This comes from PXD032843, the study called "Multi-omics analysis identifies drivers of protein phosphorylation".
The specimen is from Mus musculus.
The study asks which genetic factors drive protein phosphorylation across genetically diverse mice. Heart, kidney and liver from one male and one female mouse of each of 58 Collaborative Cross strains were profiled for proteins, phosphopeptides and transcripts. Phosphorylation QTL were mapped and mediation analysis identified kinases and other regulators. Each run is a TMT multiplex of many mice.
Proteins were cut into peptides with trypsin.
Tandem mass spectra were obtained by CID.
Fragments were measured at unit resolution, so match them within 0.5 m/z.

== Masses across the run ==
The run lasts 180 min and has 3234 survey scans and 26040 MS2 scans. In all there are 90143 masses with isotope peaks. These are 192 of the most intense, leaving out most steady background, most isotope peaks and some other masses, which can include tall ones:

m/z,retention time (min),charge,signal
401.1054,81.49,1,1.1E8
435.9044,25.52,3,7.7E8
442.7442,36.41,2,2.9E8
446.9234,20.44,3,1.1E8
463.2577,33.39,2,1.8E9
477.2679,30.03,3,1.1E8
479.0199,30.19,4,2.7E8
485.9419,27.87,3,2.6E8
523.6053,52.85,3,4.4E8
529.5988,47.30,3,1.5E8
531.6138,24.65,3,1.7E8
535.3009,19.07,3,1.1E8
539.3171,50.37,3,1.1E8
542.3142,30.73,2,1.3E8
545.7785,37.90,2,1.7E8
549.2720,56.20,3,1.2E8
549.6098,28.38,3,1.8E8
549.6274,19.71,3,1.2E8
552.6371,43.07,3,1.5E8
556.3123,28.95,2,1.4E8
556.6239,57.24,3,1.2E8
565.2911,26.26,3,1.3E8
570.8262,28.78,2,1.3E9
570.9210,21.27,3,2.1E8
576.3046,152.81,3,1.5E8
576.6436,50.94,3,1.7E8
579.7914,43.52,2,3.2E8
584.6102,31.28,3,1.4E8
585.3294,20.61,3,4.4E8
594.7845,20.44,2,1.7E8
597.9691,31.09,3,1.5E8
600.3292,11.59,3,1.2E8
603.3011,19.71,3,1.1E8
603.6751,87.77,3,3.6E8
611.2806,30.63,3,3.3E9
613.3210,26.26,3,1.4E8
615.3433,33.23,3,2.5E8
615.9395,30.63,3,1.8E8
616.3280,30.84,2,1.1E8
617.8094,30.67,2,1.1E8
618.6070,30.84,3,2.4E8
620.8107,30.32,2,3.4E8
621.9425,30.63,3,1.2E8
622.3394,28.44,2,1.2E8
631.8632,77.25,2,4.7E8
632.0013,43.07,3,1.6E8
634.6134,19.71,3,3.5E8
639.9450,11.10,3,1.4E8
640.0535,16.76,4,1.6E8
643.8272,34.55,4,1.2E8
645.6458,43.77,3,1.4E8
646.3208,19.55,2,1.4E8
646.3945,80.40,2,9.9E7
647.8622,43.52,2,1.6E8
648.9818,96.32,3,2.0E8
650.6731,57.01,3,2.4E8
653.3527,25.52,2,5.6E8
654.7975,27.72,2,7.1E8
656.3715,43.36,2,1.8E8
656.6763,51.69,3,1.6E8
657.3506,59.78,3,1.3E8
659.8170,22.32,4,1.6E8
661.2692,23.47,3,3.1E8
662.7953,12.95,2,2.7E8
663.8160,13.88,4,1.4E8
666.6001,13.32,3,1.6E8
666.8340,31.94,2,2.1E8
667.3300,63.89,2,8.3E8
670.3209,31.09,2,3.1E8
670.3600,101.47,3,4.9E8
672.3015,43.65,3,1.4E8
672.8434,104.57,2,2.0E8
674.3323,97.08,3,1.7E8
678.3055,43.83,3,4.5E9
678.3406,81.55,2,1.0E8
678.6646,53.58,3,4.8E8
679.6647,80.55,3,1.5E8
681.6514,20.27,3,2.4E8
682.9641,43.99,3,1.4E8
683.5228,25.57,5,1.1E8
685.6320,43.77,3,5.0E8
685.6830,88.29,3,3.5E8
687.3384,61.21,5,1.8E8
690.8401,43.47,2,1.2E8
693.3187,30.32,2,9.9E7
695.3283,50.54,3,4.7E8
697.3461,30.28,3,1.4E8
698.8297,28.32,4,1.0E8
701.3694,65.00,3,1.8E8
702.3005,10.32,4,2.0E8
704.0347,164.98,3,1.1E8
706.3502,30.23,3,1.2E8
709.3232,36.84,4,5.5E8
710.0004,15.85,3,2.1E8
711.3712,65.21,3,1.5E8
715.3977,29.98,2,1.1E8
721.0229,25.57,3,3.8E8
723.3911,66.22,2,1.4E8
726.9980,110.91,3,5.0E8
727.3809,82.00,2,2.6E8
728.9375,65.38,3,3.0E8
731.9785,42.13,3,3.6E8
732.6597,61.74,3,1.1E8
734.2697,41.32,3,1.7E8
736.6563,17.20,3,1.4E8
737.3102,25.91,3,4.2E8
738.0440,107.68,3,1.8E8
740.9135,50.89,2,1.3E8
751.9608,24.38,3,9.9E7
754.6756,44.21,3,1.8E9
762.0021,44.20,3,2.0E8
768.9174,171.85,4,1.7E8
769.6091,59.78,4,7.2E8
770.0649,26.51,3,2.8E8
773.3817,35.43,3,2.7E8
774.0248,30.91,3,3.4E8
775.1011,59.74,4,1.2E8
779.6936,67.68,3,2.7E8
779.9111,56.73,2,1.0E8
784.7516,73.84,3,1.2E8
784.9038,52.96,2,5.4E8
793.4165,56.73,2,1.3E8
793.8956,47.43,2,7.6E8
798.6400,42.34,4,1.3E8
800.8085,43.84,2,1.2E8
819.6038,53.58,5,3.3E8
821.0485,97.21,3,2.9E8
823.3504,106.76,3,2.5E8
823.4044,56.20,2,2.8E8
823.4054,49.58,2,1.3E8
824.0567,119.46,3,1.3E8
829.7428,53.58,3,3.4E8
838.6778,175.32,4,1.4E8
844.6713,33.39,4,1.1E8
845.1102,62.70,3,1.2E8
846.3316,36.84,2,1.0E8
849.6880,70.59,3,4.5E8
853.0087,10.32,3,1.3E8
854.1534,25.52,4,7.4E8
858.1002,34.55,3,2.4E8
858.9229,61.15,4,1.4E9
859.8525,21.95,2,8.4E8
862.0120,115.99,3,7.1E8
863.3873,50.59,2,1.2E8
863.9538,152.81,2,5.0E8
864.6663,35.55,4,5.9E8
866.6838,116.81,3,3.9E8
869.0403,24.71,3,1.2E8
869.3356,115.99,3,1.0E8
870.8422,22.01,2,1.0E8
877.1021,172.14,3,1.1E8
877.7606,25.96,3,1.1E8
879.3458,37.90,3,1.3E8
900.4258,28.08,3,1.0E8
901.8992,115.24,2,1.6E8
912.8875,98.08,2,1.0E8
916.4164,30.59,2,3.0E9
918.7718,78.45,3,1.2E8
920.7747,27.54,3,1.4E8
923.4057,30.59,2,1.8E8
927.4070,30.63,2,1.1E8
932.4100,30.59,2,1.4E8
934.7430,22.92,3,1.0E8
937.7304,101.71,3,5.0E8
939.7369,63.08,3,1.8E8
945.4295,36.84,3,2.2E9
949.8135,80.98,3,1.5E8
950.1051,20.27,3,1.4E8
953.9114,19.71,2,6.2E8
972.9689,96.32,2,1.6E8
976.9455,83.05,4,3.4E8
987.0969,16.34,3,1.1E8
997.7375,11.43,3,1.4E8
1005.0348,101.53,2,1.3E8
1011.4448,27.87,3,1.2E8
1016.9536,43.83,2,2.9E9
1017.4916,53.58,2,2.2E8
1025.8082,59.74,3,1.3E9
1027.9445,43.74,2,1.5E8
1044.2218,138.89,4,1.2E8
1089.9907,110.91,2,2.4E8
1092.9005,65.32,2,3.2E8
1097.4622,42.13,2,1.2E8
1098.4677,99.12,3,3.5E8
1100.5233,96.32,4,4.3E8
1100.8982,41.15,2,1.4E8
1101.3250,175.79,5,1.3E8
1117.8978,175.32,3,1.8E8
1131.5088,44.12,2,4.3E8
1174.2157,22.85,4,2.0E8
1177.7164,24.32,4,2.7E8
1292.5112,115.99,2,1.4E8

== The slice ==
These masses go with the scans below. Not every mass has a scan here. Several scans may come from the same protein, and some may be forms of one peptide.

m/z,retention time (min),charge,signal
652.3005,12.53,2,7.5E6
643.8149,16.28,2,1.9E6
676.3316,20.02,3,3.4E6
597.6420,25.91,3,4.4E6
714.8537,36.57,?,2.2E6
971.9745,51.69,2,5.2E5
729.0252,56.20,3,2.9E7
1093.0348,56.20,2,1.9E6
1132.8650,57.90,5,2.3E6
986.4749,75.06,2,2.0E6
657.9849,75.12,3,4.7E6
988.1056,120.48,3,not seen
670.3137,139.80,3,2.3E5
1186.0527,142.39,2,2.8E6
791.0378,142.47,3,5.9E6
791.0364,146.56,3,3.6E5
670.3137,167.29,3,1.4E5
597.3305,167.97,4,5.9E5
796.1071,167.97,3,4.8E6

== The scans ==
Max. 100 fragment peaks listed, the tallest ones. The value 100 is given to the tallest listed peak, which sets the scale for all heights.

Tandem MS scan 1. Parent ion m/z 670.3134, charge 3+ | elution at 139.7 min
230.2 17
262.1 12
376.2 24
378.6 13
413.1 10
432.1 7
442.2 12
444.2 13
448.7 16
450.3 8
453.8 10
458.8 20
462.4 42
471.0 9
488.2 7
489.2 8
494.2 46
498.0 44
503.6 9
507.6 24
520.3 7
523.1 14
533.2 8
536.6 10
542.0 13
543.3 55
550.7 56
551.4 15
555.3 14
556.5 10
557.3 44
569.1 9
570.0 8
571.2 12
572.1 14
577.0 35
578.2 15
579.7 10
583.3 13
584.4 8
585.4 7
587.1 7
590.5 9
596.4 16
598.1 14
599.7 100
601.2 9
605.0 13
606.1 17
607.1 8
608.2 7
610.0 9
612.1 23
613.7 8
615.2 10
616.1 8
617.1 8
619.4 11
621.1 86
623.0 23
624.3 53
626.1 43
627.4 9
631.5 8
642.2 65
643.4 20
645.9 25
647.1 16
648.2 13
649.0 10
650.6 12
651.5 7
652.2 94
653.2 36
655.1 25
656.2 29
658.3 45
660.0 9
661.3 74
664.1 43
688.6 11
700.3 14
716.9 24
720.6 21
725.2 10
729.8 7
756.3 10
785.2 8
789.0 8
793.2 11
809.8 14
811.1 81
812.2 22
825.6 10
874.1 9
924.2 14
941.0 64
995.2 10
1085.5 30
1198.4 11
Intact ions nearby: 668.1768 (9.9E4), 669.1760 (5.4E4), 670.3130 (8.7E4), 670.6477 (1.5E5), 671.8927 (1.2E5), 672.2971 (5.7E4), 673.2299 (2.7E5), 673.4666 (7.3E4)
Possible peptides: {"(+229.16)-SLSGS(+79.97)LC(+57.02)ALFSDAESR": "45%", "(+229.16)-SLS(+79.97)GSLC(+57.02)ALFSDAESR": "25%", "(+229.16)-S(+79.97)LSGSLC(+57.02)ALFSDAESR": "25%"}
Peaks accounted for, assuming the first:
y2 262.1
y5 577.0
y6 664.1
y7 811.1
y8 924.2
y8²⁺ 462.4
y9 995.2
y9²⁺ 498.0
b8²⁺ 543.3
b9 1198.4
b9²⁺ 599.7
b11²⁺ 716.9
b13²⁺ 809.8
y7-H2O 793.2
b6-H3PO4 756.3
b8-H3PO4²⁺ 494.2
b9-H3PO4²⁺ 550.7
b10-H3PO4²⁺ 624.3
b12-H3PO4²⁺ 725.2
y7 isotope 812.2

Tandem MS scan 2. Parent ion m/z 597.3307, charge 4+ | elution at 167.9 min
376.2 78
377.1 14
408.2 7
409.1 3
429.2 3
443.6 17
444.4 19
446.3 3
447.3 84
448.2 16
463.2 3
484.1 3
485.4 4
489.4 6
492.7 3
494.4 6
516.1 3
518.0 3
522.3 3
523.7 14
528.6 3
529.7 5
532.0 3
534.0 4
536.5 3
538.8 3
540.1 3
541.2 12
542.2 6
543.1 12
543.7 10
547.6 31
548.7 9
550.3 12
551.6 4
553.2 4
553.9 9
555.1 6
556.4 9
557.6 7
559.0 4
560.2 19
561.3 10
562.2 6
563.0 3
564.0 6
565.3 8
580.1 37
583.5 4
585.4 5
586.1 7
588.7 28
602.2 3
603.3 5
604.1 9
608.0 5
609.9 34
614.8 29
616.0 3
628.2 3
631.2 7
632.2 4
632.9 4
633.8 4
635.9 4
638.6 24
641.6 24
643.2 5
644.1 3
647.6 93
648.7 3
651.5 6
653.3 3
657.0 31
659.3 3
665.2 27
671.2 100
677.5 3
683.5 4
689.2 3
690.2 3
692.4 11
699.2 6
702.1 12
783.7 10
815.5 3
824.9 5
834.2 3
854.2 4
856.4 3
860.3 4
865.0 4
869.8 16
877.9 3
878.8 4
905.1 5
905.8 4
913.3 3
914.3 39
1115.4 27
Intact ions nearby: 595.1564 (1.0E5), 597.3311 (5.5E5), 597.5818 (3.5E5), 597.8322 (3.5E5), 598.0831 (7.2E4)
Possible peptides: {"(+229.16)-SATISGS(+79.97)ATNLASLTAALAK(+229.16)": "55%", "(+229.16)-SATIS(+79.97)GSATNLASLTAALAK(+229.16)": "40%"}
Peaks accounted for, assuming the first:
y1 376.2
y2 447.3
y3 560.2
y12²⁺ 702.1
b4 602.2
b7 913.3
b11²⁺ 657.0
b12²⁺ 692.4
b17²⁺ 914.3
y1 isotope 377.1
y2 isotope 448.2

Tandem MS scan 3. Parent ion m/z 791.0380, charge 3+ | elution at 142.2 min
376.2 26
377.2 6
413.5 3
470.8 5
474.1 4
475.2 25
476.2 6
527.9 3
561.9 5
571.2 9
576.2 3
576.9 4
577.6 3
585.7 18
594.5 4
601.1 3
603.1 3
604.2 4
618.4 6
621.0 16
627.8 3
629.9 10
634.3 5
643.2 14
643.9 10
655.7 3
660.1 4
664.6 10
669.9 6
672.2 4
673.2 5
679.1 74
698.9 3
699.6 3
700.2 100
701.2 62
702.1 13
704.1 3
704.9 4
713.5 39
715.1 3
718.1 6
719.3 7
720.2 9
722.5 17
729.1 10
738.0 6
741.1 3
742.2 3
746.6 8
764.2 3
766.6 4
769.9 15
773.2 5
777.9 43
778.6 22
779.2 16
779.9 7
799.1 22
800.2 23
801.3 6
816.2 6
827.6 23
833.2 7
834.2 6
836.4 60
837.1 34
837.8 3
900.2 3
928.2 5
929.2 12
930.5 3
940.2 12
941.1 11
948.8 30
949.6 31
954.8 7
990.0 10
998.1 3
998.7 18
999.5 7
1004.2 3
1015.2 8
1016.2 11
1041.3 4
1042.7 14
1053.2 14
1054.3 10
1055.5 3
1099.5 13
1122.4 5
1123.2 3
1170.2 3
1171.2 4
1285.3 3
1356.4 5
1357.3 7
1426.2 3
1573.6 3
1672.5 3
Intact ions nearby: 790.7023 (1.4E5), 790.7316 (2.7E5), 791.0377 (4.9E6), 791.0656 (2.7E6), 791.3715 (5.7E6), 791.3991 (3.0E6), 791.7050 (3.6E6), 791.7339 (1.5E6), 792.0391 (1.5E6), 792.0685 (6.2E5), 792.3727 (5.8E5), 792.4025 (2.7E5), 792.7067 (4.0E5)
Possible peptides: {"(+229.16)-LEVTS(+79.97)DSEDASEVPEWLR": "70%", "(+229.16)-LEVTSDS(+79.97)EDASEVPEWLR": "25%", "(+229.16)-LEVT(+79.97)SDSEDASEVPEWLR": "5%"}
Peaks accounted for, assuming the first:
y5 700.2
b3 571.2
b8²⁺ 585.7
b9²⁺ 643.2
b10²⁺ 679.1
b11²⁺ 722.5
b13²⁺ 836.4
b15²⁺ 949.6
b16²⁺ 1042.7
b17²⁺ 1099.5
b10-H3PO4²⁺ 629.9
b11-H2O²⁺ 713.5
b12-H3PO4²⁺ 738.0
b12-H2O²⁺ 777.9
b13-H2O²⁺ 827.6

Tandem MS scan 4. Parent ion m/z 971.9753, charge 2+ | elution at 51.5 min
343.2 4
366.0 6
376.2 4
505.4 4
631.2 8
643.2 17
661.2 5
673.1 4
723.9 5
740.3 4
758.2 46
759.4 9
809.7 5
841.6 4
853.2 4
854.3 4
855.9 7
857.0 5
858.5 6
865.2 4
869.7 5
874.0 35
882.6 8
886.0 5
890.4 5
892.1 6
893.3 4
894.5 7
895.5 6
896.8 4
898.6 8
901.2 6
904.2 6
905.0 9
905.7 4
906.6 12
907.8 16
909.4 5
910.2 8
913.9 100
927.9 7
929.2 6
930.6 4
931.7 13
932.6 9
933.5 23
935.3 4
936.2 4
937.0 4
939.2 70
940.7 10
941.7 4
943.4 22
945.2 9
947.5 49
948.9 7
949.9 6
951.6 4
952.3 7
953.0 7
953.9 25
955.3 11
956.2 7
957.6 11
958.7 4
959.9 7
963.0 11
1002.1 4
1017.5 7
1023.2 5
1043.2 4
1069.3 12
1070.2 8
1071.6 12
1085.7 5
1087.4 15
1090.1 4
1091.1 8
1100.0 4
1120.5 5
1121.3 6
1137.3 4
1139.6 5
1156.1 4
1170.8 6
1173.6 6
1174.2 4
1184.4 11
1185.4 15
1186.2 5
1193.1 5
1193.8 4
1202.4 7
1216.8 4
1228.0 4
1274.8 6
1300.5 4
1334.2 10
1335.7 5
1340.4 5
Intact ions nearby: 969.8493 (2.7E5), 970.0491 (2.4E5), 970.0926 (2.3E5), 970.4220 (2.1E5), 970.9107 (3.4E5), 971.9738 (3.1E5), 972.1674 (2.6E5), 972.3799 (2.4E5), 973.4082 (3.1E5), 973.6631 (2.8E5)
Possible peptides: {"(+229.16)-IAGGDDPTEVSS(+79.97)EK(+229.16)": "60%", "(+229.16)-IAGGDDPTEVS(+79.97)SEK(+229.16)": "35%"}
Peaks accounted for, assuming the first:
y1 376.2
y8 1185.4
y9 1300.5
b1 343.2
b5 643.2
b6 758.2
b10 1184.4
y4-H3PO4 661.2
y8-H3PO4 1087.4
y9-H3PO4 1202.4
b6-H2O 740.3
b12-H3PO4 1340.4
prec-H2O²⁺ 963.0
b6 isotope 759.4
y8 isotope 1186.2

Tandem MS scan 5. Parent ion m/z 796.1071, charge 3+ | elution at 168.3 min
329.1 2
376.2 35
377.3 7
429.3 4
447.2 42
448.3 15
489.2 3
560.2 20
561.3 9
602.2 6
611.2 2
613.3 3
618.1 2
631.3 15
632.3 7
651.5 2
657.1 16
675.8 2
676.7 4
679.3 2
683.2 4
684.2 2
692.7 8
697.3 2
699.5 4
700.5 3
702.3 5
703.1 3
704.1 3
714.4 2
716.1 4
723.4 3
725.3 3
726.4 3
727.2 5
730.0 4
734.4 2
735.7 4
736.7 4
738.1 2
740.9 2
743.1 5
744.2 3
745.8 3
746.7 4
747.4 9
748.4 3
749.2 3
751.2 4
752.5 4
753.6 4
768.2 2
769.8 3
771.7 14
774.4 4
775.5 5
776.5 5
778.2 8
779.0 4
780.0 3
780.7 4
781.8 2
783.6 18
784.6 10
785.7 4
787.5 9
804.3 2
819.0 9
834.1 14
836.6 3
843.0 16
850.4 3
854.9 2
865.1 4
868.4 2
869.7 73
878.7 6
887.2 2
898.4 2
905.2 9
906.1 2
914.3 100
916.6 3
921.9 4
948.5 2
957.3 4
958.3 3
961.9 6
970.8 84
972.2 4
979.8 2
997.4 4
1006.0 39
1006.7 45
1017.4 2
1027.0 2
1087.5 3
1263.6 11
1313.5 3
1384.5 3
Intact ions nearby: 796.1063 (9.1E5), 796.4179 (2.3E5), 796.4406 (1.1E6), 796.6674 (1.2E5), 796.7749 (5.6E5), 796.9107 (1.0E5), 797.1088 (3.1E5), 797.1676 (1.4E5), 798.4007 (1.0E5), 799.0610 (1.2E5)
Possible peptides: {"(+229.16)-SATISGS(+79.97)ATNLASLTAALAK(+229.16)": "35%", "(+229.16)-SATIS(+79.97)GSATNLASLTAALAK(+229.16)": "30%", "(+229.16)-SATISGSAT(+79.97)NLASLTAALAK(+229.16)": "20%"}
Peaks accounted for, assuming the first:
y1 376.2
y2 447.2
y3 560.2
y4 631.3
y7 916.6
b3 489.2
b4 602.2
b11²⁺ 657.1
b15²⁺ 843.0
b17²⁺ 914.3
b18²⁺ 970.8
b19²⁺ 1006.0
y14-H3PO4²⁺ 771.7
b14-H2O²⁺ 783.6
b15-H2O²⁺ 834.1
b16-H2O²⁺ 869.7
b17-H2O²⁺ 905.2
y1 isotope 377.3
y2 isotope 448.3
y3 isotope 561.3
y4 isotope 632.3

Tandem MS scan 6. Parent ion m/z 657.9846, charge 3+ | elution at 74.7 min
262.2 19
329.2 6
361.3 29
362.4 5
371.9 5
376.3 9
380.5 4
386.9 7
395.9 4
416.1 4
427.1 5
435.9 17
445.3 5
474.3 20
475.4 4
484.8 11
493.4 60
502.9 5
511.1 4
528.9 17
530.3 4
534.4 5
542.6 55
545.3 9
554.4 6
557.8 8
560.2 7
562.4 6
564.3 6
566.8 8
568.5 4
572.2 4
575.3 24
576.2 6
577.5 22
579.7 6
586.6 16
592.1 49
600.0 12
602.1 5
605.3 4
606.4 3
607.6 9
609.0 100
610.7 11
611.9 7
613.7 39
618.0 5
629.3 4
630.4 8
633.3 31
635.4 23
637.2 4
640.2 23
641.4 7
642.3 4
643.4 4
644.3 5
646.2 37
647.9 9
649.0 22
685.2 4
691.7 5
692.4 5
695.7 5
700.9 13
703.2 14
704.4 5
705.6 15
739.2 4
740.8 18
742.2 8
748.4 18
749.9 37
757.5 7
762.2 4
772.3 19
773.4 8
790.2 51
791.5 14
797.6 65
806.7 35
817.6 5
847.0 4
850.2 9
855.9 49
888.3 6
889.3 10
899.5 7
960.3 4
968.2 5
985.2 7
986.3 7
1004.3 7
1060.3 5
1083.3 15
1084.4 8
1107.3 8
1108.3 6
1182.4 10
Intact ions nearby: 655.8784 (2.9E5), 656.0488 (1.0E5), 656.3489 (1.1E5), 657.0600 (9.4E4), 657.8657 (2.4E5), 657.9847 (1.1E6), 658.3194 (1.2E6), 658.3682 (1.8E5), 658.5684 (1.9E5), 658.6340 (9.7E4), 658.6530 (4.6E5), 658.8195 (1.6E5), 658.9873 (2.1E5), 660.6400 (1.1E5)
Possible peptides: {"(+229.16)-WES(+79.97)QQDVSQTLVSR": "99%"}
Peaks accounted for:
y2 262.2
y3 361.3
y4 474.3
y5 575.3
y6 703.2
y7 790.2
y7²⁺ 395.9
y8 889.3
y8²⁺ 445.3
y9²⁺ 502.9
y10²⁺ 566.8
b2 545.3
b6 1083.3
b7 1182.4
b7²⁺ 592.1
b8²⁺ 635.4
b10²⁺ 749.9
b11²⁺ 806.7
b12²⁺ 855.9
b4-H3PO4 742.2
b8-H3PO4²⁺ 586.6
b10-H3PO4²⁺ 700.9
b10-H2O²⁺ 740.8
b11-H3PO4²⁺ 757.5
b11-H2O²⁺ 797.6
b7-H3PO4²⁺ or b6²⁺ 542.6
y3 isotope 362.4
y4 isotope 475.4
y5 isotope 576.2
y6 isotope 704.4

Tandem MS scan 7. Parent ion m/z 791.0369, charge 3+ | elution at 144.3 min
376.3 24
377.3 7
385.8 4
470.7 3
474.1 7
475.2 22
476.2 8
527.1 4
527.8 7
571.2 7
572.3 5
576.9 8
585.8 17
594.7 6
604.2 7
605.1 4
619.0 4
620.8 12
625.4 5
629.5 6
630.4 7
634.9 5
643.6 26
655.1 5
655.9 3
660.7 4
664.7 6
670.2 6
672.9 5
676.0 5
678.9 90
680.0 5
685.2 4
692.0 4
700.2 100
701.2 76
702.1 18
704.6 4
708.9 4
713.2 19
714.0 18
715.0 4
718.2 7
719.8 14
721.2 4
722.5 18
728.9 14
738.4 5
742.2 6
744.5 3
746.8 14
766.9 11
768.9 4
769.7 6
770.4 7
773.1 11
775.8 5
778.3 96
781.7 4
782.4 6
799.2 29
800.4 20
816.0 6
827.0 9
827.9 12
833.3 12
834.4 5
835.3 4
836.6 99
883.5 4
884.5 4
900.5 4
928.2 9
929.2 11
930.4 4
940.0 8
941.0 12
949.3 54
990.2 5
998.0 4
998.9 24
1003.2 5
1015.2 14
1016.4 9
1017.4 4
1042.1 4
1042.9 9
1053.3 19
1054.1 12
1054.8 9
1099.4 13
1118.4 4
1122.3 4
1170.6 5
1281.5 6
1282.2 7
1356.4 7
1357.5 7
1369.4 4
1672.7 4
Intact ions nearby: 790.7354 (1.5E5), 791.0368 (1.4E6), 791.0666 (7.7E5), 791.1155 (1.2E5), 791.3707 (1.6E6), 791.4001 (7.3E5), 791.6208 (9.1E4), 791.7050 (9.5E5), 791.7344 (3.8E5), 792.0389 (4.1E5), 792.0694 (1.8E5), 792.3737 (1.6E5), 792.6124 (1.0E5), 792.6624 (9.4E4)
Possible peptides: {"(+229.16)-LEVTS(+79.97)DSEDASEVPEWLR": "55%", "(+229.16)-LEVT(+79.97)SDSEDASEVPEWLR": "25%", "(+229.16)-LEVTSDS(+79.97)EDASEVPEWLR": "15%"}
Peaks accounted for, assuming the first:
y3 474.1
y5 700.2
y6 799.2
y7 928.2
y13²⁺ 766.9
b3 571.2
b8²⁺ 585.8
b9²⁺ 643.6
b10 1356.4
b10²⁺ 678.9
b11²⁺ 722.5
b13²⁺ 836.6
b15²⁺ 949.3
b16²⁺ 1042.9
b17²⁺ 1099.4
b11-H2O²⁺ 713.2
b12-H2O²⁺ or b12-NH3²⁺ 778.3
y8 or y17²⁺ 1015.2
b10 isotope 1357.5

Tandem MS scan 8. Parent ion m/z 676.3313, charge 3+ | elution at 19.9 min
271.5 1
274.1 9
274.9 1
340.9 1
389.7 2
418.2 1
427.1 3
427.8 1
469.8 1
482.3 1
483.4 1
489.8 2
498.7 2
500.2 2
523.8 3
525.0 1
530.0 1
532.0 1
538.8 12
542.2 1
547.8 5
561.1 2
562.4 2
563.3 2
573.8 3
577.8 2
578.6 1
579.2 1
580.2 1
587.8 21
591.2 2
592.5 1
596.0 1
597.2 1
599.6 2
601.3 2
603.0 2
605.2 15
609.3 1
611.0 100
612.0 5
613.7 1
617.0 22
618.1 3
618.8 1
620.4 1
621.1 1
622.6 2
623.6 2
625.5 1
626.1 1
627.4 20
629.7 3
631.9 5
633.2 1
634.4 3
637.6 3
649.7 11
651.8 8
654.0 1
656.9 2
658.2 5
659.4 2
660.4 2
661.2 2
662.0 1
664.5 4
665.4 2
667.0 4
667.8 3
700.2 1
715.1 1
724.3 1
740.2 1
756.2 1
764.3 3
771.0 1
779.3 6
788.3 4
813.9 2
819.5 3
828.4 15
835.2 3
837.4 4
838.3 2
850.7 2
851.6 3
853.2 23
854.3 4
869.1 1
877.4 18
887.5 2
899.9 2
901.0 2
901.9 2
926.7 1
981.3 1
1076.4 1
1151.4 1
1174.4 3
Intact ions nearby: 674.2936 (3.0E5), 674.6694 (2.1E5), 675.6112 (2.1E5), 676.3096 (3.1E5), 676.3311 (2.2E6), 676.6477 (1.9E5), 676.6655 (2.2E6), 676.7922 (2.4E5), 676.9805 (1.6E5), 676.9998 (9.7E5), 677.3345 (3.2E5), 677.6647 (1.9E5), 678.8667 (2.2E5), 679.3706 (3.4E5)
Possible peptides: {"(+229.16)-RRS(+79.97)S(+79.97)GLQPQGAPEVR": "99%"}
Peaks accounted for:
y2 274.1
y4 500.2
y8 853.2
y10²⁺ 547.8
b6²⁺ 523.8
b13²⁺ 877.4
y12-H3PO4²⁺ 611.0
b8-H2O²⁺ 627.4
b13-H3PO4²⁺ 828.4
b7-H3PO4²⁺ or y10-H2O²⁺ 538.8
b7²⁺ or b8-H3PO4²⁺ 587.8
y8 isotope 854.3

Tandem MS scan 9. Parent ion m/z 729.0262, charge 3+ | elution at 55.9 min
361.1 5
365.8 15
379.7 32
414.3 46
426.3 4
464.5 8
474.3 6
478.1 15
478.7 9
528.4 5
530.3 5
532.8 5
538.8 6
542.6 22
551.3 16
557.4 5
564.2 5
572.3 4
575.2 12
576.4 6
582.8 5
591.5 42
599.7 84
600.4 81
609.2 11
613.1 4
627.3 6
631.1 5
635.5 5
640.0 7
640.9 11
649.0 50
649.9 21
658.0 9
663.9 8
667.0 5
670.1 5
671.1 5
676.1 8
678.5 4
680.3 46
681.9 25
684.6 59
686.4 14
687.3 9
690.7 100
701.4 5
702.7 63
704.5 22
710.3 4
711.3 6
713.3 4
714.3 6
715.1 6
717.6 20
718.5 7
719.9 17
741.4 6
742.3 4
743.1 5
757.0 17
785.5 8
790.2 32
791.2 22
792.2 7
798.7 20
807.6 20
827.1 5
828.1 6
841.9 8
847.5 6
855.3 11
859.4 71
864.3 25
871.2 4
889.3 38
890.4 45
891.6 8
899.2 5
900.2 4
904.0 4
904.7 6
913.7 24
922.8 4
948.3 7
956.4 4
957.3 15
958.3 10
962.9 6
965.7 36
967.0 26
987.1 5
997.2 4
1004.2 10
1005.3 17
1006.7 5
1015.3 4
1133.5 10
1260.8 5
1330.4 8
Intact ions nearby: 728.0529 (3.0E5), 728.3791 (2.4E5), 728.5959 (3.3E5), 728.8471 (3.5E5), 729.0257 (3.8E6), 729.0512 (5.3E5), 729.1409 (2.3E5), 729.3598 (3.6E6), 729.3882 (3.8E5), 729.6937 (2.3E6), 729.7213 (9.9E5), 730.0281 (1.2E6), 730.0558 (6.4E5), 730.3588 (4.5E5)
Relative to scan 6, this peptide measures about 213.12 Da heavier. Shared peaks include that scan's y3, y4, y5 and y7.
Possible peptides: {"(+229.16)-GRWES(+79.97)QQDVSQTLVSR": "99%"}
Peaks accounted for:
y3 361.1
y4 474.3
y5 575.2
y7 790.2
y11 1260.8
b4²⁺ 379.7
b7²⁺ 591.5
b8²⁺ 649.0
y5-H2O 557.4
y6-NH3 686.4
b2-NH3 426.3
b4-NH3 741.4
b5-H3PO4²⁺ 414.3
b7-H3PO4²⁺ 542.6
b8-H3PO4²⁺ 599.7
b11-H3PO4²⁺ 757.0
b12-H3PO4²⁺ 807.6
b13-H3PO4²⁺ 864.3
b15-H3PO4²⁺ 957.3

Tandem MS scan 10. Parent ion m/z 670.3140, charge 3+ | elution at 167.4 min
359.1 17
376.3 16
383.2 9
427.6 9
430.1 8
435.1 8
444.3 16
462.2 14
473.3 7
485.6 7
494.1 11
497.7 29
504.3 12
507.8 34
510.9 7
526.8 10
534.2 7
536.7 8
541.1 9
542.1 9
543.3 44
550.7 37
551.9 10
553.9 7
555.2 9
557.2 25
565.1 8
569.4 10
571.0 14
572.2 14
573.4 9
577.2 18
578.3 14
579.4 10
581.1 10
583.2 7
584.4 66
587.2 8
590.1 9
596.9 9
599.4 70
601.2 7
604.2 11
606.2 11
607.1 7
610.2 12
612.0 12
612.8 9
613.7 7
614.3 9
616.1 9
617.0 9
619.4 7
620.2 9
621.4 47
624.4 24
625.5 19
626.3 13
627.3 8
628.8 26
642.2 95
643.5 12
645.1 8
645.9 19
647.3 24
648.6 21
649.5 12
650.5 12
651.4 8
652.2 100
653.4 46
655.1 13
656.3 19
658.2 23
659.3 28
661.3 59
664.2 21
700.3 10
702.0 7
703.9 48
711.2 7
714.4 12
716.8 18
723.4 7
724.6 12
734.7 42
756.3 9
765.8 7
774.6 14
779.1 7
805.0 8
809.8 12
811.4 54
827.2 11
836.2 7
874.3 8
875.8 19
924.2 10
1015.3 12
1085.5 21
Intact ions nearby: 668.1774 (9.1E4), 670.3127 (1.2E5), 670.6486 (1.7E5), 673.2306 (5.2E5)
Possible peptides: {"(+229.16)-SLS(+79.97)GSLC(+57.02)ALFSDAESR": "50%", "(+229.16)-SLSGS(+79.97)LC(+57.02)ALFSDAESR": "20%", "(+229.16)-S(+79.97)LSGSLC(+57.02)ALFSDAESR": "20%"}
Peaks accounted for, assuming the first:
y4 462.2
y5 577.2
y6 664.2
y7 811.4
b2 430.1
b8 1085.5
b8²⁺ 543.3
b11²⁺ 716.8
b12²⁺ 774.6
b5-H2O 723.4
b9-H3PO4²⁺ 550.7
b10-H3PO4²⁺ 624.4
a3 or y10-H2O²⁺ 569.4

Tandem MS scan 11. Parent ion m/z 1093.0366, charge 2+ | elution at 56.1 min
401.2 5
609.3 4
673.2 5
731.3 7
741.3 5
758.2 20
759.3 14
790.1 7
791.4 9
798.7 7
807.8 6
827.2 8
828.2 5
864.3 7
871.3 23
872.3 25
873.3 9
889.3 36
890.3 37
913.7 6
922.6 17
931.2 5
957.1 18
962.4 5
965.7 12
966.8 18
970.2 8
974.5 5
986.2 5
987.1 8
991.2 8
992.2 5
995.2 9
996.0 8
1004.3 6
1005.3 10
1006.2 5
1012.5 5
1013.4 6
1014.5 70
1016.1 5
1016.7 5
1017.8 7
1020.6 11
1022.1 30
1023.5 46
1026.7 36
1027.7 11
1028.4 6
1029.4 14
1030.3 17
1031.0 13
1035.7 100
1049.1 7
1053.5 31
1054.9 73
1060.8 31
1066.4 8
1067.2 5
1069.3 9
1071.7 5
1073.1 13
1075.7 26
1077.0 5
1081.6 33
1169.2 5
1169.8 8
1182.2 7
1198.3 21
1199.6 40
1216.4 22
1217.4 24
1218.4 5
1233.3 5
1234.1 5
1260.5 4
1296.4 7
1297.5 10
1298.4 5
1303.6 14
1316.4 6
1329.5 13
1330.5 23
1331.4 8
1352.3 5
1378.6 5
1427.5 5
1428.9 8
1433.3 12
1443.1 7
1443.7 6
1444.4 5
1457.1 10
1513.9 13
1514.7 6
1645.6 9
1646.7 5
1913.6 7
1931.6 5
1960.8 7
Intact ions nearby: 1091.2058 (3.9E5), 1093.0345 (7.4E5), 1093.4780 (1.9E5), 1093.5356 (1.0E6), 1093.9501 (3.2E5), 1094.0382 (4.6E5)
Relative to scan 6, this peptide measures about 213.13 Da heavier. Recurring here: scan 6's y8. Moved by the same mass: that scan's b2 to 758.2 (b4 here), b6 to 1296.4 (b8 here).
Possible peptides: {"(+229.16)-GRWES(+79.97)QQDVSQTLVSR": "85%", "(+229.16)-GRWESQQDVS(+79.97)QTLVSR": "5%"}
Peaks accounted for, assuming the first:
y8 889.3
y9 1004.3
y11 1260.5
y12 1427.5
b4 758.2
b6 1053.5
b8 1296.4
y8-H2O 871.3
y9-H2O 986.2
y12-H3PO4 1329.5
b4-NH3 741.3
b5-H3PO4 827.2
b8-H3PO4 1198.3
b9-H3PO4 1297.5
b9-NH3 1378.6
b15-H3PO4²⁺ 957.1
y8-NH3 or y14²⁺ 872.3
b5-H3PO4 isotope 828.2
b9-H3PO4 isotope 1298.4

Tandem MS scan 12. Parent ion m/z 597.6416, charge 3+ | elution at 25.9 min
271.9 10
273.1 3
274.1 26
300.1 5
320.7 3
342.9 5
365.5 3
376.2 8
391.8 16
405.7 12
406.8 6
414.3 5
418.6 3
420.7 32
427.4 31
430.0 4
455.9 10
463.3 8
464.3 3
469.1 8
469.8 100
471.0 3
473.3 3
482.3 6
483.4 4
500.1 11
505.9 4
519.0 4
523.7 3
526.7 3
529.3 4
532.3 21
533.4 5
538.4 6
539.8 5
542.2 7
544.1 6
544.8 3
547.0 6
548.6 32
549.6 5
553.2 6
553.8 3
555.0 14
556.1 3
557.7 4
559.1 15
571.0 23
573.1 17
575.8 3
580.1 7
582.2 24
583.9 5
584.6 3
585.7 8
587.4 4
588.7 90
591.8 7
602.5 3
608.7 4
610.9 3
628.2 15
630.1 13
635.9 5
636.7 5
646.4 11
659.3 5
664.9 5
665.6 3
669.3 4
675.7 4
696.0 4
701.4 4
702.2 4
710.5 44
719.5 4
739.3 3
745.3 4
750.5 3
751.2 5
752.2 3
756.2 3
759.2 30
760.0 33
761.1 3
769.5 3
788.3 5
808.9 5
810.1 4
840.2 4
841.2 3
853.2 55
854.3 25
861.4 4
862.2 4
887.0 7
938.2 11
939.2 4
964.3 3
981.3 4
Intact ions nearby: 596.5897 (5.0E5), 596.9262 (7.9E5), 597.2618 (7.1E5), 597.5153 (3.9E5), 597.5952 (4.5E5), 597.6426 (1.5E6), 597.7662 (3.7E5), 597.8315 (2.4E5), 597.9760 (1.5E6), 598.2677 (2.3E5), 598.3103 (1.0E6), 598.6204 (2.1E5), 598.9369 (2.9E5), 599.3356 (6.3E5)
Compared with scan 8, the neutral mass is about 236.07 Da lighter. Shared peaks include scan 8's y2, y4 and y8. Moved by the same mass, divided by the ion's charge: that scan's b6²⁺ to 405.7 (b5²⁺ here), b13²⁺ to 759.2 (b12²⁺ here).
Possible peptides: {"(+229.16)-RSS(+79.97)GLQPQGAPEVR": "80%", "(+229.16)-RS(+79.97)SGLQPQGAPEVR": "20%"}
Peaks accounted for, assuming the first:
y2 274.1
y4 500.1
y5 571.0
y6 628.2
y7 756.2
y8 853.2
y8²⁺ 427.4
y9 981.3
b5²⁺ 405.7
b6 938.2
b6²⁺ 469.8
b8²⁺ 582.2
b10²⁺ 646.4
b12²⁺ 759.2
b3-H3PO4 542.2
b3-H3PO4²⁺ 271.9
b6-H3PO4²⁺ 420.7
b7-H3PO4²⁺ 469.1
b8-H2O²⁺ 573.1
b12-H3PO4²⁺ 710.5
b13-H3PO4²⁺ 760.0
y8 isotope 854.3
b6 isotope 939.2

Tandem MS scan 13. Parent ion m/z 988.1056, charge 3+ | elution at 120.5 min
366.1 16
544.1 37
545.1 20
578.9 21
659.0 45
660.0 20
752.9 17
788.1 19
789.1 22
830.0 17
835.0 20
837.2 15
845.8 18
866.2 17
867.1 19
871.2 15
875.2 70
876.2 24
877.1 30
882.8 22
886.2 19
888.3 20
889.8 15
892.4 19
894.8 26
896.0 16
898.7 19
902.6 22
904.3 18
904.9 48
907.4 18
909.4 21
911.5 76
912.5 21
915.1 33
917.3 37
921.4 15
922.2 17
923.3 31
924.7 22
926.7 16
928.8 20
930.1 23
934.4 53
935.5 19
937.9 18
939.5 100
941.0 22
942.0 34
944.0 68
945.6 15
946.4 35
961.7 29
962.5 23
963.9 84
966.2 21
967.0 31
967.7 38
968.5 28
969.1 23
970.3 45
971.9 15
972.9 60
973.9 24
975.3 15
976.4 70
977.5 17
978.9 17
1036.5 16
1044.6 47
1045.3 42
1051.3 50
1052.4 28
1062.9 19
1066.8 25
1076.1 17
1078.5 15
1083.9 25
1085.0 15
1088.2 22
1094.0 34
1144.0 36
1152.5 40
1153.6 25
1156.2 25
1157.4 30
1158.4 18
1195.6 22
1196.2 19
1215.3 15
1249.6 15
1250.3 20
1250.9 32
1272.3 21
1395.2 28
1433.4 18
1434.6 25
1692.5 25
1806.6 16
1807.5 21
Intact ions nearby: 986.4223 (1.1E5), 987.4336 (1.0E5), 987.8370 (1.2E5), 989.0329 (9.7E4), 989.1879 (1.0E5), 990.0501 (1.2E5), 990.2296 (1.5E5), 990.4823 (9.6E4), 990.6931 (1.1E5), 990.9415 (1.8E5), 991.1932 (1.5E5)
Possible peptides: {"(+229.16)-SFTGMLGGASS(+79.97)GAEEDPLASEDPSNAR": "60%", "(+229.16)-SFTGMLGGAS(+79.97)SGAEEDPLASEDPSNAR": "40%"}
Peaks accounted for, assuming the first:
y5 544.1
y6 659.0
y7 788.1
y8 875.2
y9 946.4
y11 1156.2
y11²⁺ 578.9
y25²⁺ 1250.3
b6 866.2
b7 923.3
b9 1051.3
b13 1433.4
b16 1806.6
b19²⁺ 1044.6
b21²⁺ 1152.5
y18-H3PO4²⁺ 907.4
b16-H2O²⁺ 894.8
y6 isotope 660.0
y8 isotope 876.2
b9 isotope 1052.4

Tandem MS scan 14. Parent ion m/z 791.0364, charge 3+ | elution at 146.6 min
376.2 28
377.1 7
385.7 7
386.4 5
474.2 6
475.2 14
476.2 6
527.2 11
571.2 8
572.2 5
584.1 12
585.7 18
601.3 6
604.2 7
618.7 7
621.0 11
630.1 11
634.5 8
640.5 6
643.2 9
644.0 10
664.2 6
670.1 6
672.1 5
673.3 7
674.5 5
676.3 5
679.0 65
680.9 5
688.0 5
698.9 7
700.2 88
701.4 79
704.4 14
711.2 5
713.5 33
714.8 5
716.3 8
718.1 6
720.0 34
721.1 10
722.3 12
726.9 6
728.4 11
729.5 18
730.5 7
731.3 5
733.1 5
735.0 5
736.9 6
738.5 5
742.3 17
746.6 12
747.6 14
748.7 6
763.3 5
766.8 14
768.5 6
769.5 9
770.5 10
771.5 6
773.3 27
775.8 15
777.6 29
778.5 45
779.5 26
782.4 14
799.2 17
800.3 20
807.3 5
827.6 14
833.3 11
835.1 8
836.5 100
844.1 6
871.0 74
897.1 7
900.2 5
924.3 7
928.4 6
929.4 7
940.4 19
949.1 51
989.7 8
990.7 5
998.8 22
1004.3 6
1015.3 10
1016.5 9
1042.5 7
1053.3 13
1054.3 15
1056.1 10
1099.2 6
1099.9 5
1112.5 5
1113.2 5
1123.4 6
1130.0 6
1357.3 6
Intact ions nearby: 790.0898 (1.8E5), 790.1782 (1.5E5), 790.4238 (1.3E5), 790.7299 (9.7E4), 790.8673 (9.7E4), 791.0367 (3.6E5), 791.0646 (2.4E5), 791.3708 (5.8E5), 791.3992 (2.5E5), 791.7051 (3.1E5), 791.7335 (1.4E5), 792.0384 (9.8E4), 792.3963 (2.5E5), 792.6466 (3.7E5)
Possible peptides: {"(+229.16)-LEVTS(+79.97)DSEDASEVPEWLR": "50%", "(+229.16)-LEVTSDS(+79.97)EDASEVPEWLR": "25%", "(+229.16)-LEVT(+79.97)SDSEDASEVPEWLR": "15%"}
Peaks accounted for, assuming the first:
y3 474.2
y5 700.2
y7 928.4
y10²⁺ 601.3
y13²⁺ 766.8
b9²⁺ 643.2
b10²⁺ 679.0
b11²⁺ 722.3
b13²⁺ 836.5
b15²⁺ 949.1
b16²⁺ 1042.5
y6-NH3 782.4
b9-H2O²⁺ 634.5
b10-H3PO4²⁺ 630.1
b11-H3PO4²⁺ 673.3
b11-H2O²⁺ 713.5
b13-H2O²⁺ 827.6
b15-H2O²⁺ 940.4
y17²⁺ or y8 1015.3

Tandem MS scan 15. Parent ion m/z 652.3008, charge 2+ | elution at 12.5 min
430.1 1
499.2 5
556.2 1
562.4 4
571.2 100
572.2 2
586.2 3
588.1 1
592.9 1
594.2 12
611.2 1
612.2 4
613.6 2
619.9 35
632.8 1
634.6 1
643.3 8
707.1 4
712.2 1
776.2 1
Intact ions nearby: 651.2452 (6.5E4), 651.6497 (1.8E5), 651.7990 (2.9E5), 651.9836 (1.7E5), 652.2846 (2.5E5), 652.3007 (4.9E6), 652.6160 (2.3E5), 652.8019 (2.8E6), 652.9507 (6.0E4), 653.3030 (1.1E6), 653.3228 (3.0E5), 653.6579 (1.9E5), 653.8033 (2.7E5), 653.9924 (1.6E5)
Possible peptides: {"(+229.16)-SIS(+79.97)SPSM(+15.99)NR": "65%", "(+229.16)-SISS(+79.97)PSM(+15.99)NR": "20%"}
Peaks accounted for, assuming the first:
y5 619.9
y6 707.1
y7-H3PO4 776.2
b3-H3PO4 499.2
b4-H3PO4 586.2
prec-H2O²⁺ 643.3

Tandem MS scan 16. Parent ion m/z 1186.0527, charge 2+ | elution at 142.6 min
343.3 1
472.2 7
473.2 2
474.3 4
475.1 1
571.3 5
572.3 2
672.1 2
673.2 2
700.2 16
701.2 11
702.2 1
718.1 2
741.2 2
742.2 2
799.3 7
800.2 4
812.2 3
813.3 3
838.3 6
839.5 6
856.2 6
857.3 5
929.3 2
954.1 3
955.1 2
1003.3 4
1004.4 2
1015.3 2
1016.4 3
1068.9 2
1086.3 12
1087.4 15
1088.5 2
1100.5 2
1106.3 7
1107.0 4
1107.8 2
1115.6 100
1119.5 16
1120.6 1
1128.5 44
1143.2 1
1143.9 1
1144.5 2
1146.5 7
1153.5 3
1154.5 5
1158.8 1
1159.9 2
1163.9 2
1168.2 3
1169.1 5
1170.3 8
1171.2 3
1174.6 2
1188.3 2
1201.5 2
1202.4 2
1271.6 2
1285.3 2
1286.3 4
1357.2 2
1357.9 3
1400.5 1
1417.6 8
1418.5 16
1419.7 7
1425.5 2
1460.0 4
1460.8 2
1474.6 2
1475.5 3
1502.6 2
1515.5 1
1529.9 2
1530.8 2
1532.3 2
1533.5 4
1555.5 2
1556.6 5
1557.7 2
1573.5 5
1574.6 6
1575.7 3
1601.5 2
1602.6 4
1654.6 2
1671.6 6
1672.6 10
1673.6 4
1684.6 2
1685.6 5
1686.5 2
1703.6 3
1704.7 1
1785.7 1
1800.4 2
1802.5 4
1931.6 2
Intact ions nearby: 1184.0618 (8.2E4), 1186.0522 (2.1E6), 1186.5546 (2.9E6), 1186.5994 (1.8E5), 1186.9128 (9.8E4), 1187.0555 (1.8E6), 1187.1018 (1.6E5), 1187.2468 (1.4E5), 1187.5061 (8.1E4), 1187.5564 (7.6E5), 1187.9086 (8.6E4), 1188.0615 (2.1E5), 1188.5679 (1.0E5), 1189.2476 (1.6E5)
Possible peptides: {"(+229.16)-LEVTS(+79.97)DSEDASEVPEWLR": "90%", "(+229.16)-LEVT(+79.97)SDSEDASEVPEWLR": "5%"}
Peaks accounted for, assuming the first:
y3 474.3
y5 700.2
y6 799.3
y9 1086.3
y10 1201.5
y12 1417.6
b2 472.2
b3 571.3
b8 1170.3
b13 1671.6
y14-H3PO4 1601.5
b5-H3PO4 741.2
b6-H3PO4 856.2
b12-H3PO4 1474.6
b13-H3PO4 1573.5
b2 isotope 473.2
y3 isotope 475.1
b3 isotope 572.3
y6 isotope 800.2
b8 isotope 1171.2
y10 isotope 1202.4

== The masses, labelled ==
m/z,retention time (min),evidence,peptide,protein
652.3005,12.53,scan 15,(+229.16)-SIS(+79.97)SPSM(+15.99)NR (site uncertain),Kif13b
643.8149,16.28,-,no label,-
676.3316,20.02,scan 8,(+229.16)-RRS(+79.97)S(+79.97)GLQPQGAPEVR,Kif13b
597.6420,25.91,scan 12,(+229.16)-RSS(+79.97)GLQPQGAPEVR (site uncertain),Kif13b
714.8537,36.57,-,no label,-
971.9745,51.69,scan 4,(+229.16)-IAGGDDPTEVSS(+79.97)EK(+229.16) (site uncertain),Kif13b
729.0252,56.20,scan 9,(+229.16)-GRWES(+79.97)QQDVSQTLVSR,Kif13b
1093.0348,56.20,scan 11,(+229.16)-GRWES(+79.97)QQDVSQTLVSR (site uncertain),Kif13b
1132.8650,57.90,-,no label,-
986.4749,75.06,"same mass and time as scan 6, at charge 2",(+229.16)-WES(+79.97)QQDVSQTLVSR,Kif13b
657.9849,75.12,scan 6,(+229.16)-WES(+79.97)QQDVSQTLVSR,Kif13b
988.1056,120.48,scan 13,(+229.16)-SFTGMLGGASS(+79.97)GAEEDPLASEDPSNAR (site uncertain),Kif13b
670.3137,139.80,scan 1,(+229.16)-SLSGS(+79.97)LC(+57.02)ALFSDAESR (site uncertain),Eif2b4
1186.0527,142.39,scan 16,(+229.16)-LEVTS(+79.97)DSEDASEVPEWLR (site uncertain),Kif13b
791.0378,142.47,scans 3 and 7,(+229.16)-LEVTS(+79.97)DSEDASEVPEWLR (site uncertain),Kif13b
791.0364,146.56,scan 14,(+229.16)-LEVTS(+79.97)DSEDASEVPEWLR (site uncertain),Kif13b
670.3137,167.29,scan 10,(+229.16)-SLS(+79.97)GSLC(+57.02)ALFSDAESR (site uncertain),Eif2b4
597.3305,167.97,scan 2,(+229.16)-SATISGS(+79.97)ATNLASLTAALAK(+229.16) (site uncertain),Kif13b
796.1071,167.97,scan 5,(+229.16)-SATISGS(+79.97)ATNLASLTAALAK(+229.16) (site uncertain),Kif13b

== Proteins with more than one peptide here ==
- Scans 2, 3, 4, 5, 6, 7, 8, 9, 11, 12, 13, 14, 15 and 16: 9 peptides of Kinesin family member 13B (Kif13b, A0A286YCV9). These scans cover residues 848-861, 1378-1386, 1405-1420, 1672-1698, 1705-1722, 1796-1810 and 1812-1831 of its 1847 residues.